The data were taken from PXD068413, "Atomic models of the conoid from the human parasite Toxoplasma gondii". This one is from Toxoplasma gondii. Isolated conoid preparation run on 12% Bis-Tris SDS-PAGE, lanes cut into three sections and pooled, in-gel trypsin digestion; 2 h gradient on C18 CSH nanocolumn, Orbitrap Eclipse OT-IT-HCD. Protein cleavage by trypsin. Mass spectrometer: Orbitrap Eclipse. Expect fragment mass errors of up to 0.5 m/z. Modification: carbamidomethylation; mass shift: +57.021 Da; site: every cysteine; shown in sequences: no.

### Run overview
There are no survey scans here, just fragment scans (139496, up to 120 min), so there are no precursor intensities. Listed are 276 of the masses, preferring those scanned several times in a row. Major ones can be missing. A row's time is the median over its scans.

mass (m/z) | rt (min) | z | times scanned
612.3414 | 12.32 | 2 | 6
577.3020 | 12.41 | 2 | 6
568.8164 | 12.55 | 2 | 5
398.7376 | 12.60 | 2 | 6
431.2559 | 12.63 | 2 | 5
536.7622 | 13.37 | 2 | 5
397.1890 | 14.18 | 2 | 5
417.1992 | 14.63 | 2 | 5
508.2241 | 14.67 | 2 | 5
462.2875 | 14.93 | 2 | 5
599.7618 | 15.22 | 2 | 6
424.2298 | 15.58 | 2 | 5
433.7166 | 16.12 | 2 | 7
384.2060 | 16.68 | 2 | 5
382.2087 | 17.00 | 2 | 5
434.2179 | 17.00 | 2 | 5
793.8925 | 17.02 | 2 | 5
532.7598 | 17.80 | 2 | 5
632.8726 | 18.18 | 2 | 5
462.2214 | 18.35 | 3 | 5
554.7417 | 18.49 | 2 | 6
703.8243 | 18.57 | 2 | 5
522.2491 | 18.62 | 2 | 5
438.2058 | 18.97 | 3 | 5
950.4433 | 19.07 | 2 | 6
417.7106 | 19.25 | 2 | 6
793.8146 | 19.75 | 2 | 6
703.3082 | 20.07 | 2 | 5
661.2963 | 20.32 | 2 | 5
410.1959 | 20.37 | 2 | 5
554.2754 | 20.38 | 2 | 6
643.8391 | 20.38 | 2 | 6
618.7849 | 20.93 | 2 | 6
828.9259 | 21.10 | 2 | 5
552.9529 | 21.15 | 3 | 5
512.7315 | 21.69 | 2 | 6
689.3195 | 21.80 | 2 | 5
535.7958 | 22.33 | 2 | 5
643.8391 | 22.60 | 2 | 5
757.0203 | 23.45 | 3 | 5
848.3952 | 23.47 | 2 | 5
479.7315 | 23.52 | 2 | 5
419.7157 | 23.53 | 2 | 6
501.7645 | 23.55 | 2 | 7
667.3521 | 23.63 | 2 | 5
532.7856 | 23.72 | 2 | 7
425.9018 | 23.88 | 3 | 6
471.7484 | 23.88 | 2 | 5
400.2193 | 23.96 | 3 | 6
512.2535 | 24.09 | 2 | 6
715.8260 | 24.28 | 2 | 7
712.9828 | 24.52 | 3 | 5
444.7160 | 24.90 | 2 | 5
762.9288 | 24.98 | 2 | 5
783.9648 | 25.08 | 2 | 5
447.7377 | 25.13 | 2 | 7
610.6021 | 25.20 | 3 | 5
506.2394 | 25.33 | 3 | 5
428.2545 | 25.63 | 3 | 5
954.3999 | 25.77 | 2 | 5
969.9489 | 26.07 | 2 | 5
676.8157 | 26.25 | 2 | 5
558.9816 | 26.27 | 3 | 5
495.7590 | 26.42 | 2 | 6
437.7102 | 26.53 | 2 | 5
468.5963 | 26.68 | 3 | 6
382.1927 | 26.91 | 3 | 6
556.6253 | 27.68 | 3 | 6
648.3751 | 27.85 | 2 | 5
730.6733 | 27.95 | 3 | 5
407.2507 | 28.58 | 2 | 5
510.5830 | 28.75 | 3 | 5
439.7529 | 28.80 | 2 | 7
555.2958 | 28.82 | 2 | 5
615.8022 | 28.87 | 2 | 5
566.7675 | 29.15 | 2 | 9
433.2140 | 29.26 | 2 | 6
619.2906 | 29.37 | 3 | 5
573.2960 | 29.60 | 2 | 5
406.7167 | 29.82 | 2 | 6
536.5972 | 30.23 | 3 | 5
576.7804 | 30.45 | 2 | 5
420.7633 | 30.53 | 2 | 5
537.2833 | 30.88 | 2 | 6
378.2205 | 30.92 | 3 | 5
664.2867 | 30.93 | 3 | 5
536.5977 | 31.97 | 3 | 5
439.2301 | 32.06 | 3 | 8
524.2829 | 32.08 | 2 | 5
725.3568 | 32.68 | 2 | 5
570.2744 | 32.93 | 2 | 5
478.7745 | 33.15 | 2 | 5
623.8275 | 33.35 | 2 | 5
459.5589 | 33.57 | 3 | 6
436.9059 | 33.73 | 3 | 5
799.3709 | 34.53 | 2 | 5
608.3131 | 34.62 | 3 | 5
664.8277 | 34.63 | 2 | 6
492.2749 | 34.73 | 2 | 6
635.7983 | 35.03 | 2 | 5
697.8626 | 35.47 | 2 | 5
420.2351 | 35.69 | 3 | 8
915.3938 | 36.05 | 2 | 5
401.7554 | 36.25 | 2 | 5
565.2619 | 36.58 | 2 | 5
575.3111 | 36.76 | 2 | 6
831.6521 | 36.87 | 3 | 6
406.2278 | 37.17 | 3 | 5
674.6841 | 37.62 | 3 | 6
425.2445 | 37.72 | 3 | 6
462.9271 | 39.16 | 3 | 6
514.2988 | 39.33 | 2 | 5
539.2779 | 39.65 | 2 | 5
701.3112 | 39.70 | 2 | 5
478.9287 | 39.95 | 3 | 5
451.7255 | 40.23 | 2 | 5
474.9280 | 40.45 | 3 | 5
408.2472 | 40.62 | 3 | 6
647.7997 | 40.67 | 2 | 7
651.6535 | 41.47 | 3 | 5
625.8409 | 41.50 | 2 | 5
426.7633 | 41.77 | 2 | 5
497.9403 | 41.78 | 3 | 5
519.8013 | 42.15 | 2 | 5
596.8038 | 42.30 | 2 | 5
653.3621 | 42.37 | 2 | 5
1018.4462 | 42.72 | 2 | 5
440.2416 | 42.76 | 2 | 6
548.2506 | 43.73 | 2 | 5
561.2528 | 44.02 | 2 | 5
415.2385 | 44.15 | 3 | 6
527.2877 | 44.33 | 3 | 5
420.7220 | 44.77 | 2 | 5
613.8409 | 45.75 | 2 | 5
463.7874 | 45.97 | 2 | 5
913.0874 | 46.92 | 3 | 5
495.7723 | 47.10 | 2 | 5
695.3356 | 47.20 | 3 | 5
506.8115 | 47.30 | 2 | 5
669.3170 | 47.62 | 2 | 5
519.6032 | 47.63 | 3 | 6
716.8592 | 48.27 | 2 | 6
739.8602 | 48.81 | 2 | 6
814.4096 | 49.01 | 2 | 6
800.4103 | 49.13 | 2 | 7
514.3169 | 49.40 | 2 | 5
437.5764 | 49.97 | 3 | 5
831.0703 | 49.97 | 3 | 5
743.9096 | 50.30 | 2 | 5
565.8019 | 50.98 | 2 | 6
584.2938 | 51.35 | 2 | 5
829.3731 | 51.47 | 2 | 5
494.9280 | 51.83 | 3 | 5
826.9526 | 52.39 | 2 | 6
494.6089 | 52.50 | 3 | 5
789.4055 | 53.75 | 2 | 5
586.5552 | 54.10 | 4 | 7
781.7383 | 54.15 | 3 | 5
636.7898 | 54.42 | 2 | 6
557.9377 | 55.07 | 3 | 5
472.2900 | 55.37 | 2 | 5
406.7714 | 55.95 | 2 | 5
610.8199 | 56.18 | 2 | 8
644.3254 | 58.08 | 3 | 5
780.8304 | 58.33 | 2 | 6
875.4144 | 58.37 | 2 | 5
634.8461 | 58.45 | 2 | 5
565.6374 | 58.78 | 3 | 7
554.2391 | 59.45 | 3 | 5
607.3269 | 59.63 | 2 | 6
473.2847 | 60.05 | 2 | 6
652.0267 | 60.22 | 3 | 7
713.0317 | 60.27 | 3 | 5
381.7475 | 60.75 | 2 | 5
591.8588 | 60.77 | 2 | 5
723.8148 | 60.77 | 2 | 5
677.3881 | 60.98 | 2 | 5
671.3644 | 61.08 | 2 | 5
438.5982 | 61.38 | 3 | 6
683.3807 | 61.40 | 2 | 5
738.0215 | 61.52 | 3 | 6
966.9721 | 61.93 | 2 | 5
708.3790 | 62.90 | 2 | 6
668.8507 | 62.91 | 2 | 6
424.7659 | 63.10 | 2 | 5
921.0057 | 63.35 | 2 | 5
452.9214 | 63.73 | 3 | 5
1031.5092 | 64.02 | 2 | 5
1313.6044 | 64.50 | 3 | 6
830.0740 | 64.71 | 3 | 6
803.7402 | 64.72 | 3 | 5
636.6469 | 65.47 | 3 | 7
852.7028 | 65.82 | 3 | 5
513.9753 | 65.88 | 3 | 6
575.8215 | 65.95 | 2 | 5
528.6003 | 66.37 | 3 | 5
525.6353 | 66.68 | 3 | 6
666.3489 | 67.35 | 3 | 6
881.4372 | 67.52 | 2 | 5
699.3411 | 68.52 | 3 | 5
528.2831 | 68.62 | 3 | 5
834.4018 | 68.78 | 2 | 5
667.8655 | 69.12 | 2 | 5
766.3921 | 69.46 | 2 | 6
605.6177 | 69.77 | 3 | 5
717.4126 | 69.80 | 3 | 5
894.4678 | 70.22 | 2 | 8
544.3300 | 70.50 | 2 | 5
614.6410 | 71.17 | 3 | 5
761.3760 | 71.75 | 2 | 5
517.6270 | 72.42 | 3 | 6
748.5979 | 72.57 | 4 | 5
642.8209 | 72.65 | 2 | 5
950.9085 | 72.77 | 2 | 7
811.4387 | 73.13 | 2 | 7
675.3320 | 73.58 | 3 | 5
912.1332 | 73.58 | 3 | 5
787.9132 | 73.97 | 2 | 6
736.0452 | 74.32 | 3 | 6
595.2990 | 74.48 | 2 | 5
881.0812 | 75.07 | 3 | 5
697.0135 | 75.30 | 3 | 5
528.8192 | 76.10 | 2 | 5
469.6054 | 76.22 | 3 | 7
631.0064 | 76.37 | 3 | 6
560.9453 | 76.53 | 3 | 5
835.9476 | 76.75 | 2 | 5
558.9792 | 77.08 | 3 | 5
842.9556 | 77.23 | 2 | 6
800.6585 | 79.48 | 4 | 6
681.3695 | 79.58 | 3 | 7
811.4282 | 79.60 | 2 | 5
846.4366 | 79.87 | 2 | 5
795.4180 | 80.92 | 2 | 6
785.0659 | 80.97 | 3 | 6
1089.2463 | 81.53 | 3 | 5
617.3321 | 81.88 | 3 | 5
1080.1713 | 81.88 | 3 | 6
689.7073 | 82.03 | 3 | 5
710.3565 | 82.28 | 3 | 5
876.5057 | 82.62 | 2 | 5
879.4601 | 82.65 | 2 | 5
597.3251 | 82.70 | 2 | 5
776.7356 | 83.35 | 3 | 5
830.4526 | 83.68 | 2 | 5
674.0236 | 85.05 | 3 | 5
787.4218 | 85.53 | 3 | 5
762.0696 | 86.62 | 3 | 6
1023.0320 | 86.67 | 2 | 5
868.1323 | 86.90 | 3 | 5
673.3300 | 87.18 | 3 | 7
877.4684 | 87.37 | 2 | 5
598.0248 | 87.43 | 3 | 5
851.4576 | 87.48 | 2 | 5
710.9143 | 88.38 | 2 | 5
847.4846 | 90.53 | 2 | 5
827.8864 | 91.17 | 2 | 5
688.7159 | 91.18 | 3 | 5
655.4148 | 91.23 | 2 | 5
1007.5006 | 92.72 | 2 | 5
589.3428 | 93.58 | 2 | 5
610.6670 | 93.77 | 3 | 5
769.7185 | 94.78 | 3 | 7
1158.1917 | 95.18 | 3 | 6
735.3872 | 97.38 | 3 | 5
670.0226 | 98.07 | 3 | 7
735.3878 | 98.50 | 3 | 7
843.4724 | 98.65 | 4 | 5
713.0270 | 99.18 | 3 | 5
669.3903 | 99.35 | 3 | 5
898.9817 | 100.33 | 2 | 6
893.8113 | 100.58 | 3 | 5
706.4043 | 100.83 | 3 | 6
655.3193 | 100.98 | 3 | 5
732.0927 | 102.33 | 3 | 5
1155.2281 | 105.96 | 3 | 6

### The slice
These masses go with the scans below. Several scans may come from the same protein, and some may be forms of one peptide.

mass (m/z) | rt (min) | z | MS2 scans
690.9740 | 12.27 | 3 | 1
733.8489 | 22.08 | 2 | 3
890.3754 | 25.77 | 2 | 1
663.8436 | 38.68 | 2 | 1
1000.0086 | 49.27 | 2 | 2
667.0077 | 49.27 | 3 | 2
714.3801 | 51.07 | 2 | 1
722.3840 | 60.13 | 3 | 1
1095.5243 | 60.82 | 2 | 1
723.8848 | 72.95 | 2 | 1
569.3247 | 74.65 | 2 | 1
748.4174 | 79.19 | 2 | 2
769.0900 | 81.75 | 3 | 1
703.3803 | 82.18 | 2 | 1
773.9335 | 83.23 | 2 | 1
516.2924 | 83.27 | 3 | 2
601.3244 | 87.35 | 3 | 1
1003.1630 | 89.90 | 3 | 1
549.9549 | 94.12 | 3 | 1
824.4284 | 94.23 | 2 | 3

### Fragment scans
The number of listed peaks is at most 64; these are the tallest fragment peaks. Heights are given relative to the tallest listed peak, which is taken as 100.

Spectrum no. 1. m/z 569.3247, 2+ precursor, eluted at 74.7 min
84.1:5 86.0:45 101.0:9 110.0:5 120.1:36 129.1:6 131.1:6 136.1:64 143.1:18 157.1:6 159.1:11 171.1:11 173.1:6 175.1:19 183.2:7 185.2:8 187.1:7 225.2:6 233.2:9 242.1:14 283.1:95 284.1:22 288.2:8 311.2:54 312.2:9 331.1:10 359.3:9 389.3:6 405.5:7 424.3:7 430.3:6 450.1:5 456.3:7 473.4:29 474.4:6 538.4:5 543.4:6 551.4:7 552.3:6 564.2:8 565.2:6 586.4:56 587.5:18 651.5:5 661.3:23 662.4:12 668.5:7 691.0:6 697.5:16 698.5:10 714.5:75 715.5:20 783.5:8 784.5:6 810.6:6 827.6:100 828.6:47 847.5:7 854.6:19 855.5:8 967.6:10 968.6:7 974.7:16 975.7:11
Annotation: y1+ +R (175.1); y2+ +L (288.2); y3+ +A (359.3); y4+ +N (473.4); y5+ +L (586.4); y6+ +Q (714.5); y7+ +L (827.6); y8+ +F (974.7); b2+ +YF (311.2); b3+ +L (424.3); y1-H2O+ (157.1); y4-NH3+ (456.3); y6-NH3+ (697.5); y7-NH3+ (810.6); a2+ (283.1); imm(L/I) (86.0); imm(F) (120.1); y4+ isotope (474.4); y5+ isotope (587.5); y6+ isotope (715.5); y7+ isotope (828.6); y8+ isotope (975.7)
Interpretation: YFLQLNALR
Conf.: 0.99
From: Uncharacterized protein (TGME49_289000, S8GHG2)

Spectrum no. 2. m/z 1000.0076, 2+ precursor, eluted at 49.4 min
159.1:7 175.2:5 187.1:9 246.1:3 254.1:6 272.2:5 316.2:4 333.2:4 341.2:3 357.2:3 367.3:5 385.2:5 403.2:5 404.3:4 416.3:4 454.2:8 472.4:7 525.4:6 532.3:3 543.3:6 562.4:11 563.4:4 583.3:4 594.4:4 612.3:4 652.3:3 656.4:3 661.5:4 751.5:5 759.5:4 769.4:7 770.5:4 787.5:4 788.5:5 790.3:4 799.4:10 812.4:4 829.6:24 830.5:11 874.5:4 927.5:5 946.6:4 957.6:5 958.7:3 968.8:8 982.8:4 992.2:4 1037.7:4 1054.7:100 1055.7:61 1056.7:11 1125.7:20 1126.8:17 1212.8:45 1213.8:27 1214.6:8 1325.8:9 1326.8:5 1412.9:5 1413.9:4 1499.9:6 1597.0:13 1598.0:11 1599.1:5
Annotation: y1+ +R (175.2); y2+ +A (246.1); y3+ +S (333.2); y6+ +SAA (562.4); y7+ +V (661.5); y9+ +PA (829.6); y10+ +Q (957.6); y11+ +P (1054.7); y12+ +A (1125.7); y13+ +S (1212.8); y14+ +L (1325.8); y15+ +S (1412.9); y16+ +S (1499.9); y17+ +P (1597.0); y17++ (799.4); b2+ +SV (187.1); b4+ +ES (403.2); b8+ (787.5); b9+ +S (874.5); y11-NH3+ (1037.7); b4-H2O+ (385.2); b7-H2O+ (656.4); b8-H2O+ (769.4); b10-H2O+ (927.5); a5+ (472.4); a8+ (759.5); y9+ isotope (830.5); y10+ isotope (958.7); y11+ isotope (1055.7); y12+ isotope (1126.8); y13+ isotope (1213.8); y14+ isotope (1326.8); y15+ isotope (1413.9); y17+ isotope (1598.0)
Interpretation: SVESPSSLSAPQPAVSAASAR
Conf.: 0.99
From: Carrier superfamily protein (TGME49_248950, S8EVK3)

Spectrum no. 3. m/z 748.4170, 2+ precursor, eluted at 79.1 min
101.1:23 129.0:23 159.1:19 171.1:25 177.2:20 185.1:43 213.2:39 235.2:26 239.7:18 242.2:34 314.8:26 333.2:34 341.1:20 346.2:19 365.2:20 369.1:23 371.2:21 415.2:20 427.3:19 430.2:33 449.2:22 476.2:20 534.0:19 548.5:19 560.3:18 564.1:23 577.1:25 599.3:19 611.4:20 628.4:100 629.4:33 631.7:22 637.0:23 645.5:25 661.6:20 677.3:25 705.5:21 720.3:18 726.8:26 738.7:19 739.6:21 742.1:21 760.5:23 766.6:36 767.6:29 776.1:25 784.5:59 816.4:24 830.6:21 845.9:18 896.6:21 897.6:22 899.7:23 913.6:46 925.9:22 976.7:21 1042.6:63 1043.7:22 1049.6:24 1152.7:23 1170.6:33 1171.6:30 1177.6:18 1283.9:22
Annotation: y5+ (628.4); y7+ +GV (784.5); y8+ +E (913.6); y9+ +E (1042.6); y10+ +Q (1170.6); b2+ +LV (213.2); y5-NH3+ (611.4); y10-H2O+ (1152.7); a2+ (185.1); parent-H2O++ (739.6); imm(W) (159.1); y5+ isotope (629.4); y9+ isotope (1043.7); y10+ isotope (1171.6)
Interpretation: LVIQEEGVPGLWR
Conf.: 0.99
From: Carrier superfamily protein (TGME49_248950, S8EVK3)

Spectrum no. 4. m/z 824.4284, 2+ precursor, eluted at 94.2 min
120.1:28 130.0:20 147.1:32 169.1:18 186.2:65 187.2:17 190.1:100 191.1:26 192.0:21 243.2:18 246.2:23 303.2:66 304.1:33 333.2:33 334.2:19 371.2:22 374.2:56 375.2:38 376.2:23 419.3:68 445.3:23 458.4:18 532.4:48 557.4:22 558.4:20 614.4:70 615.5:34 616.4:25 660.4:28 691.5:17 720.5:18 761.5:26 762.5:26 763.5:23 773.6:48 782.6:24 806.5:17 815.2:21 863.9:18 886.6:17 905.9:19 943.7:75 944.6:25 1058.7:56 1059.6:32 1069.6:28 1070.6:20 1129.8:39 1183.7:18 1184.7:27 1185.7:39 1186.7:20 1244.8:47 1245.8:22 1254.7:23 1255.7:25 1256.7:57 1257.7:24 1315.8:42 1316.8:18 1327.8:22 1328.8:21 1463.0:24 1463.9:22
Annotation: y3+ +PFR (419.3); y4+ +L (532.4); y5+ +Q (660.4); y6+ +L (773.6); y7+ +L (886.6); y8+ +G (943.7); y9+ +D (1058.7); y10+ +A (1129.8); y11+ +D (1244.8); y12+ +A (1315.8); b2+ +GQ (186.2); b3+ +F (333.2); b2-NH3+ (169.1); imm(F) (120.1); y8+ isotope (944.6); y9+ isotope (1059.6); y11+ isotope (1245.8); y12+ isotope (1316.8)
Interpretation: GQFADADGLLQLPFR
Conf.: 0.99
From: Uncharacterized protein (TGRH88_067240, A0A7J6K345)

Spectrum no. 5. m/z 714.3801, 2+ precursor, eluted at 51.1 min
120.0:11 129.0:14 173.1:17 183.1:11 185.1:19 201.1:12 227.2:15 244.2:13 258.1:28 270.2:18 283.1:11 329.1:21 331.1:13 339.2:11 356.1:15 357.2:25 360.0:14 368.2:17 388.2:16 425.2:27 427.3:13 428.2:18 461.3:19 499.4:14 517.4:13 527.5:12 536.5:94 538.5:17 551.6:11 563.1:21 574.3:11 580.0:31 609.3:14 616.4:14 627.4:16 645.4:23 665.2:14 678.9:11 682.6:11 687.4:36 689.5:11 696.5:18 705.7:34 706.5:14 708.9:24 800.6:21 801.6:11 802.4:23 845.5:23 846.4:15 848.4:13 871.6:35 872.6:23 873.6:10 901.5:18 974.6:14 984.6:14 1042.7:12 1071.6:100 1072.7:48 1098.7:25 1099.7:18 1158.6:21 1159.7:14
Annotation: y4+ (461.3); y5+ +L (574.3); y6+ +A (645.4); y8+ +EA (845.5); y9+ +E (974.6); y10+ +P (1071.6); y10++ (536.5); y11+ +S (1158.6); y11++ (580.0); b3+ +VGL (270.2); b4+ +S (357.2); b4-H2O+ (339.2); parent-H2O++ (705.7); y8+ isotope (846.4); y10+ isotope (1072.7); y11+ isotope (1159.7)
Interpretation: VGLSPEEAALTGQR
Conf.: 0.98
From: Uncharacterized protein (TGME49_289000, S8GHG2)

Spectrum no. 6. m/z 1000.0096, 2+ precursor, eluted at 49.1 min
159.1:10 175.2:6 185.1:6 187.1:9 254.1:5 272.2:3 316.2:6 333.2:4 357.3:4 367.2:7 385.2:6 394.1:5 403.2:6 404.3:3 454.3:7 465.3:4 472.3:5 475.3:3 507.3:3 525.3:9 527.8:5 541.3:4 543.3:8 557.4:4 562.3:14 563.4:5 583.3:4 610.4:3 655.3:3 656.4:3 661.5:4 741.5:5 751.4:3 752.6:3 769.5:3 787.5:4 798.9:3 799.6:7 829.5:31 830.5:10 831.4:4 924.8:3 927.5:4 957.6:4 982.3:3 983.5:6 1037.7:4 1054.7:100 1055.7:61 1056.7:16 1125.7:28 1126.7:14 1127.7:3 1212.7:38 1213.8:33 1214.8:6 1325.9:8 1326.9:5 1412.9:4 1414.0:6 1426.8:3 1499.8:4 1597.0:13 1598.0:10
Same precursor as scan 2 and at about the same time. The peaks in common include that scan's y10+, y11+, y12+, y13+, y14+, y15+, y16+ and y17+.
Annotation: y1+ +R (175.2); y3+ +SA (333.2); y4+ +A (404.3); y5+ +A (475.3); y6+ +S (562.3); y7+ +V (661.5); y9+ +PA (829.5); y10+ +Q (957.6); y11+ +P (1054.7); y11++ (527.8); y12+ +A (1125.7); y13+ +S (1212.7); y14+ +L (1325.9); y15+ +S (1412.9); y16+ +S (1499.8); y17+ +P (1597.0); b2+ +SV (187.1); b4+ +ES (403.2); b8+ (787.5); y11-NH3+ (1037.7); b4-H2O+ (385.2); b8-H2O+ (769.5); b10-H2O+ (927.5); a2+ (159.1); a5+ (472.3); y9+ isotope (830.5); y11+ isotope (1055.7); y12+ isotope (1126.7); y13+ isotope (1213.8); y14+ isotope (1326.9); y17+ isotope (1598.0)
Interpretation: SVESPSSLSAPQPAVSAASAR
Conf.: 0.99
From: Carrier superfamily protein (TGME49_248950, S8EVK3)

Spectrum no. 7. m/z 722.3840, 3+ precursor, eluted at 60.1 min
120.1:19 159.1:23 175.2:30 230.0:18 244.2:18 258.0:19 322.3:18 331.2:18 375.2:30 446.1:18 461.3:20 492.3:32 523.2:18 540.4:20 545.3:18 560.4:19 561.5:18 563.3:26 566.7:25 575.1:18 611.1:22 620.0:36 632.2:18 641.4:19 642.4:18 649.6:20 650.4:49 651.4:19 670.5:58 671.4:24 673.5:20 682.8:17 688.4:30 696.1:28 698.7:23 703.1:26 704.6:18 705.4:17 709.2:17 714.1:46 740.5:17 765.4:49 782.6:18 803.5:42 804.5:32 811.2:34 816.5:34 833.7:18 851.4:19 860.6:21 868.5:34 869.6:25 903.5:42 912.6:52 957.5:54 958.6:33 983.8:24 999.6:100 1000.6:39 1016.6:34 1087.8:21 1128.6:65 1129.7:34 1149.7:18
Annotation: y2+ +PK (244.2); y3+ +S (331.2); y6+ +AAS (560.4); y7+ +Q (688.4); y8+ +Q (816.5); y9+ +S (903.5); y10+ +L (1016.6); y11+ +A (1087.8); y13++ +PL (649.6); b5+ (523.2); b6+ +F (670.5); b8+ +PT (868.5); b11+ +PLA (1149.7); b12++ +L (632.2); b15++ +SQQ (803.5); b8-NH3+ (851.4); imm(F) (120.1)
Interpretation: VHSAQFPTPLALSQQAASSPK
Conf.: 0.99
From: Carrier superfamily protein (TGME49_248950, S8EVK3)

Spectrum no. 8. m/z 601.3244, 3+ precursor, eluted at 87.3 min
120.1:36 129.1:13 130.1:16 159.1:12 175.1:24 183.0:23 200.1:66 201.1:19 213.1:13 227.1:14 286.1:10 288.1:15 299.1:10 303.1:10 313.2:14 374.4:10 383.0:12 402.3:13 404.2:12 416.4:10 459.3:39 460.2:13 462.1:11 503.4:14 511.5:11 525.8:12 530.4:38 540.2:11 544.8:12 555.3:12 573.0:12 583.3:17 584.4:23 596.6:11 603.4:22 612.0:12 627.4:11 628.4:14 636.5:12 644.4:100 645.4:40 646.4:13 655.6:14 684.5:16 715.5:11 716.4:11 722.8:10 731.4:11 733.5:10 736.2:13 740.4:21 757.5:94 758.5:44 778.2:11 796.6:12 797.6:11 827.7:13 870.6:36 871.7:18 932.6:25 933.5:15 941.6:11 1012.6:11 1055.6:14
Annotation: y1+ +R (175.1); y2+ +Q (303.1); y3+ +V (402.3); y4+ +G (459.3); y5+ +A (530.4); y6+ +N (644.4); y7+ +L (757.5); y8+ +L (870.6); y9+ +A (941.6); y10+ +N (1055.6); b2+ +AQ (200.1); b3+ +I (313.2); b9+ (932.6); y6-NH3+ (627.4); y7-NH3+ (740.4); b2-NH3+ (183.0); b6-NH3+ (583.3); imm(F) (120.1); y4+ isotope (460.2); y6+ isotope (645.4); y7+ isotope (758.5); y8+ isotope (871.7); b9+ isotope (933.5)
Interpretation: AQISEAFNALLNAGVQR
Conf.: 0.99
From: Uncharacterized protein (TGRH88_067240, A0A7J6K345)

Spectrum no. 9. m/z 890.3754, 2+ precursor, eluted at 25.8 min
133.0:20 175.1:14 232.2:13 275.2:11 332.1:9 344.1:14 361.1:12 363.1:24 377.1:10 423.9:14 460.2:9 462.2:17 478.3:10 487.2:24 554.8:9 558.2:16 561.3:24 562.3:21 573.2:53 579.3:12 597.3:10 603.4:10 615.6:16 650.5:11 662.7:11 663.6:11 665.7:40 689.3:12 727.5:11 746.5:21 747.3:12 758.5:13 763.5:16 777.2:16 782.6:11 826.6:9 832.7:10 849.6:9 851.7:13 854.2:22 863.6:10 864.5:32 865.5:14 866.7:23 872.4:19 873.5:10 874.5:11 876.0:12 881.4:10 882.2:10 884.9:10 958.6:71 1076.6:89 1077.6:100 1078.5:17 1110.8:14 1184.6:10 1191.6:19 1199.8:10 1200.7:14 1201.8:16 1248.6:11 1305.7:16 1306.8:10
Annotation: y1+ +R (175.1); y3+ +ST (363.1); y4+ +V (462.2); y7+ +SDV (763.5); y8+ +T (864.5); y10+ +PD (1076.6); y11+ +D (1191.6); y12+ +G (1248.6); y13+ +G (1305.7); b3+ +EAC (361.1); y7-NH3+ (746.5); y5+ or a6+ (561.3); parent-H2O++ (881.4); y7-NH3+ isotope (747.3); y8+ isotope (865.5); y13+ isotope (1306.8)
Interpretation: EACNGGDPDTSDVVSTR
Conf.: 0.99
From: Uncharacterized protein (TGRH88_067240, A0A7J6K345)

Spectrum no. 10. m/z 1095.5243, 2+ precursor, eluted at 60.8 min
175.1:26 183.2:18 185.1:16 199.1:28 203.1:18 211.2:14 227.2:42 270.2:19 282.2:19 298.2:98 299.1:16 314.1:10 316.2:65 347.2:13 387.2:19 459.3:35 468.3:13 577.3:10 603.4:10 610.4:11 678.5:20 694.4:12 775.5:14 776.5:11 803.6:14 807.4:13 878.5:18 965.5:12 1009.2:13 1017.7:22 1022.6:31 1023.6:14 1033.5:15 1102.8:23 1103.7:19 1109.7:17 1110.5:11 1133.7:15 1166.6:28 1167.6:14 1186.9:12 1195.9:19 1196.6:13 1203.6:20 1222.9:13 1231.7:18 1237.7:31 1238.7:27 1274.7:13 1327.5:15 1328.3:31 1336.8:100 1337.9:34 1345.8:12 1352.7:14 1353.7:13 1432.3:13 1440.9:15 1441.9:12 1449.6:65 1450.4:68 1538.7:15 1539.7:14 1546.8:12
Annotation: y4+ (459.3); y6+ +GS (603.4); y8+ +VT (803.6); y10+ +DD (1033.5); y12+ +AV (1203.6); y13+ +A (1274.7); y14+ +A (1345.8); b2+ +LA (185.1); b4+ +TT (387.2)
Interpretation: LATTEEAEAAAVDDVTGSPNTK
Conf.: 0.90
From: Uncharacterized protein (TGRH88_067240, A0A7J6K345)

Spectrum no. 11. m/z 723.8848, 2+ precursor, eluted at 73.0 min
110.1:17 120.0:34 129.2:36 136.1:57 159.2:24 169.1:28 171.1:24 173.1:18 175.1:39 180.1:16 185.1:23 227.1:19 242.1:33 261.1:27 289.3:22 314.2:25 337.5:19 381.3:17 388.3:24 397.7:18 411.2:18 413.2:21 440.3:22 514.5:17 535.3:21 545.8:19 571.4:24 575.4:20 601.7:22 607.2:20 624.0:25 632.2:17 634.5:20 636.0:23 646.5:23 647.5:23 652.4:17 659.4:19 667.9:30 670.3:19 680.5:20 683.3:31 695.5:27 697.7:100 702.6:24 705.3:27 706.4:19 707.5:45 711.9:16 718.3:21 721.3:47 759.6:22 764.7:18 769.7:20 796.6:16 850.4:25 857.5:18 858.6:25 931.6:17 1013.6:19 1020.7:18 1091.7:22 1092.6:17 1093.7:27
Annotation: y1+ +R (175.1); y5+ (575.4); y6+ +A (646.5); y7+ +L (759.6); y8+ +V (858.6); y12++ (659.4); b2+ +EP (227.1); b5-H2O+ (571.4); b6-H2O+ (670.3)
Interpretation: EPQSM[Oxidation]VLAILSSR
Conf.: 0.90
From: a variant or close relative of Uncharacterized protein (TGME49_289000, S8GHG2)

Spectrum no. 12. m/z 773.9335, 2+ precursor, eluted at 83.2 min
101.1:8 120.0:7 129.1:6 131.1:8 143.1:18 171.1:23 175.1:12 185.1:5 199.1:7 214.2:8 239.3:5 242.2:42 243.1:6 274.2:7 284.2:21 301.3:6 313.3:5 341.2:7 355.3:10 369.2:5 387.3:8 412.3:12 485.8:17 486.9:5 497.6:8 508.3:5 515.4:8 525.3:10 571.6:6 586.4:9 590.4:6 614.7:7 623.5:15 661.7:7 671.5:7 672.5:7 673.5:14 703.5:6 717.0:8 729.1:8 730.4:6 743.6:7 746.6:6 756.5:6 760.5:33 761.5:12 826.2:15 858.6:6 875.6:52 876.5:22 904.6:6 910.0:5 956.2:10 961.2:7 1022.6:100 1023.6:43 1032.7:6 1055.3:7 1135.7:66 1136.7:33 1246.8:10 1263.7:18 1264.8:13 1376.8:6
Annotation: y1+ +R (175.1); y2+ +V (274.2); y3+ +L (387.3); y4+ +Q (515.4); y5+ +A (586.4); y6+ +S (673.5); y7+ +S (760.5); y8+ +D (875.6); y9+ +F (1022.6); y10+ +L (1135.7); y11+ +Q (1263.7); y12+ +L (1376.8); b2+ +AV (171.1); b3+ +L (284.2); b4+ +Q (412.3); b5+ +L (525.3); b6+ +F (672.5); b10+ (1032.7); y3-H2O+ (369.2); y8-NH3+ (858.6); y11-NH3+ (1246.8); y11-H2O++ (623.5); b5-NH3+ (508.3); a2+ (143.1); imm(F) (120.0); y7+ isotope (761.5); y8+ isotope (876.5); y9+ isotope (1023.6); y10+ isotope (1136.7); y11+ isotope (1264.8)
Interpretation: AVLQLFDSSAQLVR
Conf.: 0.99
From: Uncharacterized protein (TGME49_289000, S8GHG2)

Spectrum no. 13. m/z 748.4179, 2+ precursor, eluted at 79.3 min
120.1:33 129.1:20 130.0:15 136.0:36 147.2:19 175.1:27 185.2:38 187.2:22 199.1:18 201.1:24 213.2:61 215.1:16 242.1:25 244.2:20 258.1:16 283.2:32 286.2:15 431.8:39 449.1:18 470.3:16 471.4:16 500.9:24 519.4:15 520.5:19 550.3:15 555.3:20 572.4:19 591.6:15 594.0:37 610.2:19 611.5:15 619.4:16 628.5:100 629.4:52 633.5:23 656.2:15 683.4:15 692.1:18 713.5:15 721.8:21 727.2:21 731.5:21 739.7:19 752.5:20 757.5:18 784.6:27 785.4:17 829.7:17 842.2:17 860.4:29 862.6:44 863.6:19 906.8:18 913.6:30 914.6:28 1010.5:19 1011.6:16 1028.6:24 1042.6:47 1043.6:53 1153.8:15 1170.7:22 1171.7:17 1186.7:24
The same precursor as scan 3 and at about the same time. Shared peaks include scan 3's b2+, y5+, y7+, y8+, y9+ and y10+.
Annotation: y1+ +R (175.1); y5+ (628.5); y7+ +GV (784.6); y8+ +E (913.6); y9+ +E (1042.6); y10+ +Q (1170.7); y12++ +VI (692.1); b2+ +LV (213.2); b7-NH3+ (752.5); a2+ (185.2); parent-H2O++ (739.7); y5+ isotope (629.4); y7+ isotope (785.4); y10+ isotope (1171.7)
Interpretation: LVIQEEGVPGLWR
Conf.: 0.99
From: Carrier superfamily protein (TGME49_248950, S8EVK3)

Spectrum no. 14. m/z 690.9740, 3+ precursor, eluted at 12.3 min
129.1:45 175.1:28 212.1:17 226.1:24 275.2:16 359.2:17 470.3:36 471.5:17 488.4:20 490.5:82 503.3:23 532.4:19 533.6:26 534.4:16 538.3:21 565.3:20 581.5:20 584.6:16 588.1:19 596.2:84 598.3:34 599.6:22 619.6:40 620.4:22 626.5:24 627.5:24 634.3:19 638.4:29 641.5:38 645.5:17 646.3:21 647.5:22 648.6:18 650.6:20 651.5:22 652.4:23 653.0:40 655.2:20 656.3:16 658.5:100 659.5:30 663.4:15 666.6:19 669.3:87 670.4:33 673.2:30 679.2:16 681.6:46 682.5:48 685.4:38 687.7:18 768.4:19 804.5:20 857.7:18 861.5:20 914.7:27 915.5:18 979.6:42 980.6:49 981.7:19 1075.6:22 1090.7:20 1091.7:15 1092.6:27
Annotation: y1+ +R (175.1); y4+ +HSA (470.3); y5+ +Q (598.3); y6+ +A (669.3); y7+ +V (768.4); y9+ +PN (979.6); y9++ (490.5); y12++ +NSS (634.3); y18++ (914.7); b3+ +DKD (359.2); b8+ (804.5); b2-H2O+ (226.1); b5+ or b10++ (503.3); b13++ or y6-NH3+ (652.4); parent-H2O+++ (685.4); y6+ isotope (670.4)
Interpretation: DKDGSDDANSSPNVAQHSAR
Conf.: 0.99
From: Uncharacterized protein (TGME49_289000, S8GHG2)

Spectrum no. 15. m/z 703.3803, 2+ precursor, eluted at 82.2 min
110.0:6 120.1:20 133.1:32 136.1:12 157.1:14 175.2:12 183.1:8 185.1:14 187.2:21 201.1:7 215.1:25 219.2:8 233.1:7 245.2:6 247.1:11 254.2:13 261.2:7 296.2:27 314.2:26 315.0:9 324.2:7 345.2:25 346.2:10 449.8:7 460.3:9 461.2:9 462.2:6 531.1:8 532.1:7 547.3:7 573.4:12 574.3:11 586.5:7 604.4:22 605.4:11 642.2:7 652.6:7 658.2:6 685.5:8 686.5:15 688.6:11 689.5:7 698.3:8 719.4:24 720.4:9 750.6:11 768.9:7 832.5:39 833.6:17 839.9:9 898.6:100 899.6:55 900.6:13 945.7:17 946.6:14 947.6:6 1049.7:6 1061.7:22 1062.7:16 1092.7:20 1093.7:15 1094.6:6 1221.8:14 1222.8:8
Annotation: y1+ +R (175.2); y4+ +VSV (460.3); y5+ +L (573.4); y6+ +D (688.6); y8+ +PL (898.6); y8++ (449.8); y9+ +Y (1061.7); y10+ +C (1221.8); b2+ +AL (185.1); b3+ +C (345.2); a2+ or y1-H2O+ (157.1); imm(Y) (136.1); y8+ isotope (899.6); y9+ isotope (1062.7); y10+ isotope (1222.8)
Interpretation: ALCYPLDLVSVR
Conf.: 0.99
From: Carrier superfamily protein (TGME49_248950, S8EVK3)

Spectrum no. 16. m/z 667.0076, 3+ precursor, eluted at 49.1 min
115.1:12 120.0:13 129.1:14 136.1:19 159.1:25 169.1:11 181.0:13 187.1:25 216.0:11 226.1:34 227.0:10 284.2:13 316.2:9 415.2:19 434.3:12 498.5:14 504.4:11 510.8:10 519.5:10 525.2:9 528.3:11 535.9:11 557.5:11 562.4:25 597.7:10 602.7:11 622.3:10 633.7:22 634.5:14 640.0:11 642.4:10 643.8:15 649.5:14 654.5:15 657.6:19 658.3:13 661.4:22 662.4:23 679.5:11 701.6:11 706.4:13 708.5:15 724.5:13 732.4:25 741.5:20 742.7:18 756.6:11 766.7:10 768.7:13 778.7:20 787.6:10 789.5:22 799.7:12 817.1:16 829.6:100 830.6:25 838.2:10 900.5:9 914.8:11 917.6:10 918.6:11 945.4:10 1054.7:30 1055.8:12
Same neutral mass as scan 2, in a different charge state and at about the same time. Shared peaks include that scan's b2+, b8+, y6+, y7+, y9+ and y11+.
Annotation: y6+ (562.4); y7+ +V (661.4); y8+ +A (732.4); y9+ +P (829.6); y11+ +PQ (1054.7); b2+ +SV (187.1); b8+ (787.6); b10+ +SA (945.4); y9+ isotope (830.6); y11+ isotope (1055.8)
Interpretation: SVESPSSLSAPQPAVSAASAR
Conf.: 0.90
From: Carrier superfamily protein (TGME49_248950, S8EVK3)

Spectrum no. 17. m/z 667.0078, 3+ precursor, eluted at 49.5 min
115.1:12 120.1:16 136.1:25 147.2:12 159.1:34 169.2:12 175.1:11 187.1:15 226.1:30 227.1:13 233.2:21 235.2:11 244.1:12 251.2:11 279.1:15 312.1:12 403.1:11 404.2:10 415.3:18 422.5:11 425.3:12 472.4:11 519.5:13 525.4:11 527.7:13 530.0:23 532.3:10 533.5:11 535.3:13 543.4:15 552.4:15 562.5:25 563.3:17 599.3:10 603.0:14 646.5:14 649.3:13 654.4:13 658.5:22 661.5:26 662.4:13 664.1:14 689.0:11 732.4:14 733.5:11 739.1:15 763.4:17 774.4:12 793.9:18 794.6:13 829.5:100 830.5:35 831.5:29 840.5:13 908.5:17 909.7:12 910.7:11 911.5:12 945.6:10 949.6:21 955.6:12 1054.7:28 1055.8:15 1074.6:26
Same precursor as scan 16 and at about the same time. The peaks in common include that scan's b2+, b10+, y6+, y7+, y8+, y9+ and y11+.
Annotation: y1+ +R (175.1); y6+ (562.5); y7+ +V (661.5); y8+ +A (732.4); y9+ +P (829.5); y11+ +PQ (1054.7); b2+ +SV (187.1); b10+ (945.6); b2-H2O+ (169.2); a2+ (159.1); y7+ isotope (662.4); y9+ isotope (830.5); y11+ isotope (1055.8)
Interpretation: SVESPSSLSAPQPAVSAASAR
Conf.: 0.99
From: Carrier superfamily protein (TGME49_248950, S8EVK3)

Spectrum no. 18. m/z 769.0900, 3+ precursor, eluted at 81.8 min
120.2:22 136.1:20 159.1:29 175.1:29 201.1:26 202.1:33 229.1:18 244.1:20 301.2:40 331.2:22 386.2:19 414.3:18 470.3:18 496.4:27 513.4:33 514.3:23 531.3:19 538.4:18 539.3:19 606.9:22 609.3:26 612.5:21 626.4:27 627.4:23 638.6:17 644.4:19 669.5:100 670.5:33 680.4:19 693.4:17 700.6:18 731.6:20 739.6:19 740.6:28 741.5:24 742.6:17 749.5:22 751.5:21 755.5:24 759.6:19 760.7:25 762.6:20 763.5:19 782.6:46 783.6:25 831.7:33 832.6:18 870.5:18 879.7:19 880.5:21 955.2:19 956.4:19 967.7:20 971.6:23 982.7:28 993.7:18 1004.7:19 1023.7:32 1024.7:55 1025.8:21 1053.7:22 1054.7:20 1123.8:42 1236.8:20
Annotation: y1+ +R (175.1); y4+ +QPL (513.4); y5+ +V (612.5); y6+ +G (669.5); y7+ +L (782.6); y9+ +SL (982.7); y10+ +A (1053.7); y15++ (739.6); y17++ +PS (831.7); b2+ +LS (201.1); b5+ +ENS (531.3); b6+ +I (644.4); b16++ (762.6); y4-NH3+ (496.4); b6-H2O+ (626.4); y6+ isotope (670.5); y7+ isotope (783.6)
Interpretation: LSENSIPSQGPAAASLLGVQPLR
Conf.: 0.99
From: Uncharacterized protein (TGME49_289000, S8GHG2)

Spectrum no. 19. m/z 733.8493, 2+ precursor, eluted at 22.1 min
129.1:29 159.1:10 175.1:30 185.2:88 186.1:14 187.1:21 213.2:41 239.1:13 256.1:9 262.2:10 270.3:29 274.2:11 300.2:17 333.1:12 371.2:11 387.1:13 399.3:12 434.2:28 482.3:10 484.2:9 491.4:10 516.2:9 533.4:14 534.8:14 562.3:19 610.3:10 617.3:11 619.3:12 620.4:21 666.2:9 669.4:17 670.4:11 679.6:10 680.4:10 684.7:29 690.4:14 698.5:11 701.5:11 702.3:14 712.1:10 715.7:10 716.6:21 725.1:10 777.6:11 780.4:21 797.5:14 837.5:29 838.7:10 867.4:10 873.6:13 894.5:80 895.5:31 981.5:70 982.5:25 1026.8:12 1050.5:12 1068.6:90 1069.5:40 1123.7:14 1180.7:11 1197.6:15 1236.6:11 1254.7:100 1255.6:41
Annotation: y1+ +R (175.1); y2+ +S (262.2); y3+ +A (333.1); y4+ +T (434.2); y5+ +V (533.4); y6+ +S (620.4); y7+ +C (780.4); y8+ +G (837.5); y9+ +G (894.5); y10+ +S (981.5); y10++ (491.4); y11+ +S (1068.6); y11++ (534.8); y12+ +E (1197.6); y13+ +G (1254.7); b2+ +VL (213.2); b3+ +G (270.3); b4+ +E (399.3); y13-H2O+ (1236.6); b8-H2O+ (669.4); a2+ (185.2); parent-H2O++ (725.1); y8+ isotope (838.7); y9+ isotope (895.5); y10+ isotope (982.5); y11+ isotope (1069.5); y13+ isotope (1255.6)
Interpretation: VLGESSGGCSVTASR
Conf.: 0.99
From: Uncharacterized protein (TGME49_289000, S8GHG2)

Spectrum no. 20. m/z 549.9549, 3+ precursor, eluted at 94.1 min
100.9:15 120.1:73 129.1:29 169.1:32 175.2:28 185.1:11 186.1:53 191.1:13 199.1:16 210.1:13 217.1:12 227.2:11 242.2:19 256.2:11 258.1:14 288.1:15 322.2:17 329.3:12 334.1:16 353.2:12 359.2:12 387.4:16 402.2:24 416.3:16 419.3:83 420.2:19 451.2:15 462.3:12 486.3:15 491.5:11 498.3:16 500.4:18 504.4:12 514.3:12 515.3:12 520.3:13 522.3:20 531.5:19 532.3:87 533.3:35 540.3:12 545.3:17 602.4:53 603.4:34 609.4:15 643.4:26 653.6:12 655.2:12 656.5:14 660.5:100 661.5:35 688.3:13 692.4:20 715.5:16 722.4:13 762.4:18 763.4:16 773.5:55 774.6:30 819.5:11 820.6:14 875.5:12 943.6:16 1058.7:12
Same neutral mass as scan 4, in a different charge state and at about the same time. The peaks in common include scan 4's b2+, y3+, y4+, y5+, y6+, y8+ and y9+.
Annotation: y1+ +R (175.2); y2+ +F (322.2); y3+ +P (419.3); y4+ +L (532.3); y5+ +Q (660.5); y6+ +L (773.5); y8+ +GL (943.6); y9+ +D (1058.7); b2+ +GQ (186.1); b7++ (353.2); b8+ +G (762.4); b9+ +L (875.5); y3-NH3+ (402.2); y4-H2O+ (514.3); y5-NH3+ (643.4); b2-NH3+ (169.1); imm(F) (120.1); y3+ isotope (420.2); y4+ isotope (533.3); y5+ isotope (661.5); y6+ isotope (774.6)
Interpretation: GQFADADGLLQLPFR
Conf.: 0.99
From: Uncharacterized protein (TGRH88_067240, A0A7J6K345)

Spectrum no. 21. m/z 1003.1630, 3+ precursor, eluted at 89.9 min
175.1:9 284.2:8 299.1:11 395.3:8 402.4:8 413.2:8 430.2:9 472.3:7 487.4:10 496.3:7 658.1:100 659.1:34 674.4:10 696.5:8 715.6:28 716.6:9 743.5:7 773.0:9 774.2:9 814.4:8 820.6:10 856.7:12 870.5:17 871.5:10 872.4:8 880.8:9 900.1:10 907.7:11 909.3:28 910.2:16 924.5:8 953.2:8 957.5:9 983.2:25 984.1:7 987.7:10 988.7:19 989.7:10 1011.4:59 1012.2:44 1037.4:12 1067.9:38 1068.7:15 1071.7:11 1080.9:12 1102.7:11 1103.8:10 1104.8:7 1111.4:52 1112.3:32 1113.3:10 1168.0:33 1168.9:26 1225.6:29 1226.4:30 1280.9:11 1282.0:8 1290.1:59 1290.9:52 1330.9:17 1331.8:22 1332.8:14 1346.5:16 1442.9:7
Annotation: y1+ +R (175.1); y11++ (658.1); y12++ +D (715.6); y15++ +SQD (880.8); y16++ +G (909.3); y18++ +GF (1011.4); y19++ +L (1067.9); y20++ +S (1111.4); y21++ +L (1168.0); y22++ +D (1225.6); y23++ +E (1290.1); y24++ +I (1346.5); b5+ (430.2); b7+ +ED (674.4); b19++ (953.2); y16-H2O++ (900.1); b4-H2O+ (299.1); y13++ or y21-H2O+++ (773.0); b10+ or b20-H2O++ (987.7)
Interpretation: AGSTIEDLSLGFGSQDDPNSLLRPQSFR
Conf.: 0.99
From: Uncharacterized protein (TGME49_289000, S8GHG2)

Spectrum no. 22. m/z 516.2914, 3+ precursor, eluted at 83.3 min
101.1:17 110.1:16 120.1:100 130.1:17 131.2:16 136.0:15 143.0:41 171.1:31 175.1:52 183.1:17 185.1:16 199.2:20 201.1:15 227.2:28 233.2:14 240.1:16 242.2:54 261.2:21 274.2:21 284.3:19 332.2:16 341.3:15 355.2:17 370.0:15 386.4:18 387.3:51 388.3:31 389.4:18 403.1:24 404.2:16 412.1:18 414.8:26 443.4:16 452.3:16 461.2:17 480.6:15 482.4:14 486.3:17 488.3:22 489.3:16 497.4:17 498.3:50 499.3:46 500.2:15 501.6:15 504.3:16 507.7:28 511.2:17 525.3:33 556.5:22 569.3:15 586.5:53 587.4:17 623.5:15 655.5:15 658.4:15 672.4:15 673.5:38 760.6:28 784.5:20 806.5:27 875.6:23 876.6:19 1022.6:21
The same neutral mass as scan 12, at another charge and at about the same time. The peaks in common include that scan's y1+, y2+, y3+, y5+, y6+, y7+, y8+ and y9+.
Annotation: y1+ +R (175.1); y2+ +V (274.2); y3+ +L (387.3); y5+ +AQ (586.5); y6+ +S (673.5); y7+ +S (760.6); y8+ +D (875.6); y9+ +F (1022.6); b2+ +AV (171.1); b3+ +L (284.3); b4+ +Q (412.1); b5+ +L (525.3); b6+ +F (672.4); y4-NH3+ (498.3); a2+ (143.0); y4-H2O+ or a5+ (497.4); imm(F) (120.1); y5+ isotope (587.4)
Interpretation: AVLQLFDSSAQLVR
Conf.: 0.99
From: Uncharacterized protein (TGME49_289000, S8GHG2)

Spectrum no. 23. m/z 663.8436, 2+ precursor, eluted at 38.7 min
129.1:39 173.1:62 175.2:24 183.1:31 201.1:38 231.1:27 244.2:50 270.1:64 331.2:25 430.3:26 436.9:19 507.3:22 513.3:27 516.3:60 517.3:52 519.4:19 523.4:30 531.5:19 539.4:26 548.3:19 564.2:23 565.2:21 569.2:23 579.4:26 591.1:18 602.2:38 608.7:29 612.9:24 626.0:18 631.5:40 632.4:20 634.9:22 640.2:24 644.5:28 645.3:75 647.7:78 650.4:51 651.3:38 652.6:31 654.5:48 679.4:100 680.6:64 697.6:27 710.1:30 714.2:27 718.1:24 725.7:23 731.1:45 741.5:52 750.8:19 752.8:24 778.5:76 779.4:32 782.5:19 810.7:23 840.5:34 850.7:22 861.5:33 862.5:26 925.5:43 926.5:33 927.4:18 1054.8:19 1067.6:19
Annotation: y2+ +PK (244.2); y3+ +S (331.2); y5+ +GQ (516.3); y6+ +Y (679.4); y7+ +V (778.5); y8+ +M[Oxidation] (925.5); b2+ +LS (201.1); b5+ +SLM[Oxidation] (548.3); y1-H2O+ (129.1); b2-H2O+ (183.1); b3-H2O+ (270.1); a2+ (173.1); parent-H2O++ (654.5); y7+ isotope (779.4); y8+ isotope (926.5)
Interpretation: LSSLM[Oxidation]VYGQSPK isolated at M+1
Conf.: 0.99
From: Uncharacterized protein (TGME49_289000, S8GHG2)

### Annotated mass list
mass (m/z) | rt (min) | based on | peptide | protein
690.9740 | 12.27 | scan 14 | DKDGSDDANSSPNVAQHSAR | Uncharacterized protein (S8GHG2)
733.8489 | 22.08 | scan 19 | VLGESSGGCSVTASR | Uncharacterized protein (S8GHG2)
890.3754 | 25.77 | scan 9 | EACNGGDPDTSDVVSTR | Uncharacterized protein (A0A7J6K345)
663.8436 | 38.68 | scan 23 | LSSLM[Oxidation]VYGQSPK isolated at M+1 | Uncharacterized protein (S8GHG2)
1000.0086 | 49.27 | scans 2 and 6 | SVESPSSLSAPQPAVSAASAR | Carrier superfamily protein (S8EVK3)
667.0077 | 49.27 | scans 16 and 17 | SVESPSSLSAPQPAVSAASAR | Carrier superfamily protein (S8EVK3)
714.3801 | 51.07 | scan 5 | VGLSPEEAALTGQR | Uncharacterized protein (S8GHG2)
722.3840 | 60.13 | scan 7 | VHSAQFPTPLALSQQAASSPK | Carrier superfamily protein (S8EVK3)
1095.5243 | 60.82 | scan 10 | LATTEEAEAAAVDDVTGSPNTK | Uncharacterized protein (A0A7J6K345)
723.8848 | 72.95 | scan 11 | EPQSM[Oxidation]VLAILSSR | a variant or close relative of Uncharacterized protein (S8GHG2)
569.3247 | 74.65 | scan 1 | YFLQLNALR | Uncharacterized protein (S8GHG2)
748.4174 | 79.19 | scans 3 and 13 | LVIQEEGVPGLWR | Carrier superfamily protein (S8EVK3)
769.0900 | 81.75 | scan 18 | LSENSIPSQGPAAASLLGVQPLR | Uncharacterized protein (S8GHG2)
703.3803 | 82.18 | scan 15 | ALCYPLDLVSVR | Carrier superfamily protein (S8EVK3)
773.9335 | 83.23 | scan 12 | AVLQLFDSSAQLVR | Uncharacterized protein (S8GHG2)
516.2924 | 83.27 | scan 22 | AVLQLFDSSAQLVR | Uncharacterized protein (S8GHG2)
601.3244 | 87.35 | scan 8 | AQISEAFNALLNAGVQR | Uncharacterized protein (A0A7J6K345)
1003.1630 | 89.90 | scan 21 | AGSTIEDLSLGFGSQDDPNSLLRPQSFR | Uncharacterized protein (S8GHG2)
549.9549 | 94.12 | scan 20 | GQFADADGLLQLPFR | Uncharacterized protein (A0A7J6K345)
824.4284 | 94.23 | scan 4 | GQFADADGLLQLPFR | Uncharacterized protein (A0A7J6K345)

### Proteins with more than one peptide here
- Scans 1, 5, 11, 12, 14, 18, 19, 21, 22 and 23: 9 peptides of Uncharacterized protein (TGME49_289000, S8GHG2) or of its close relatives.
- Scans 2, 3, 6, 7, 13, 15, 16 and 17: 4 peptides of Carrier superfamily protein (TGME49_248950, S8EVK3). These scans cover residues 164-205, 216-228 and 339-350 of its 592 residues.
- Scans 4, 8, 9, 10 and 20: 4 peptides of Uncharacterized protein (TGRH88_067240, A0A7J6K345). These scans cover residues 901-922, 935-951, 1105-1119 and 1135-1151 of its 1159 residues.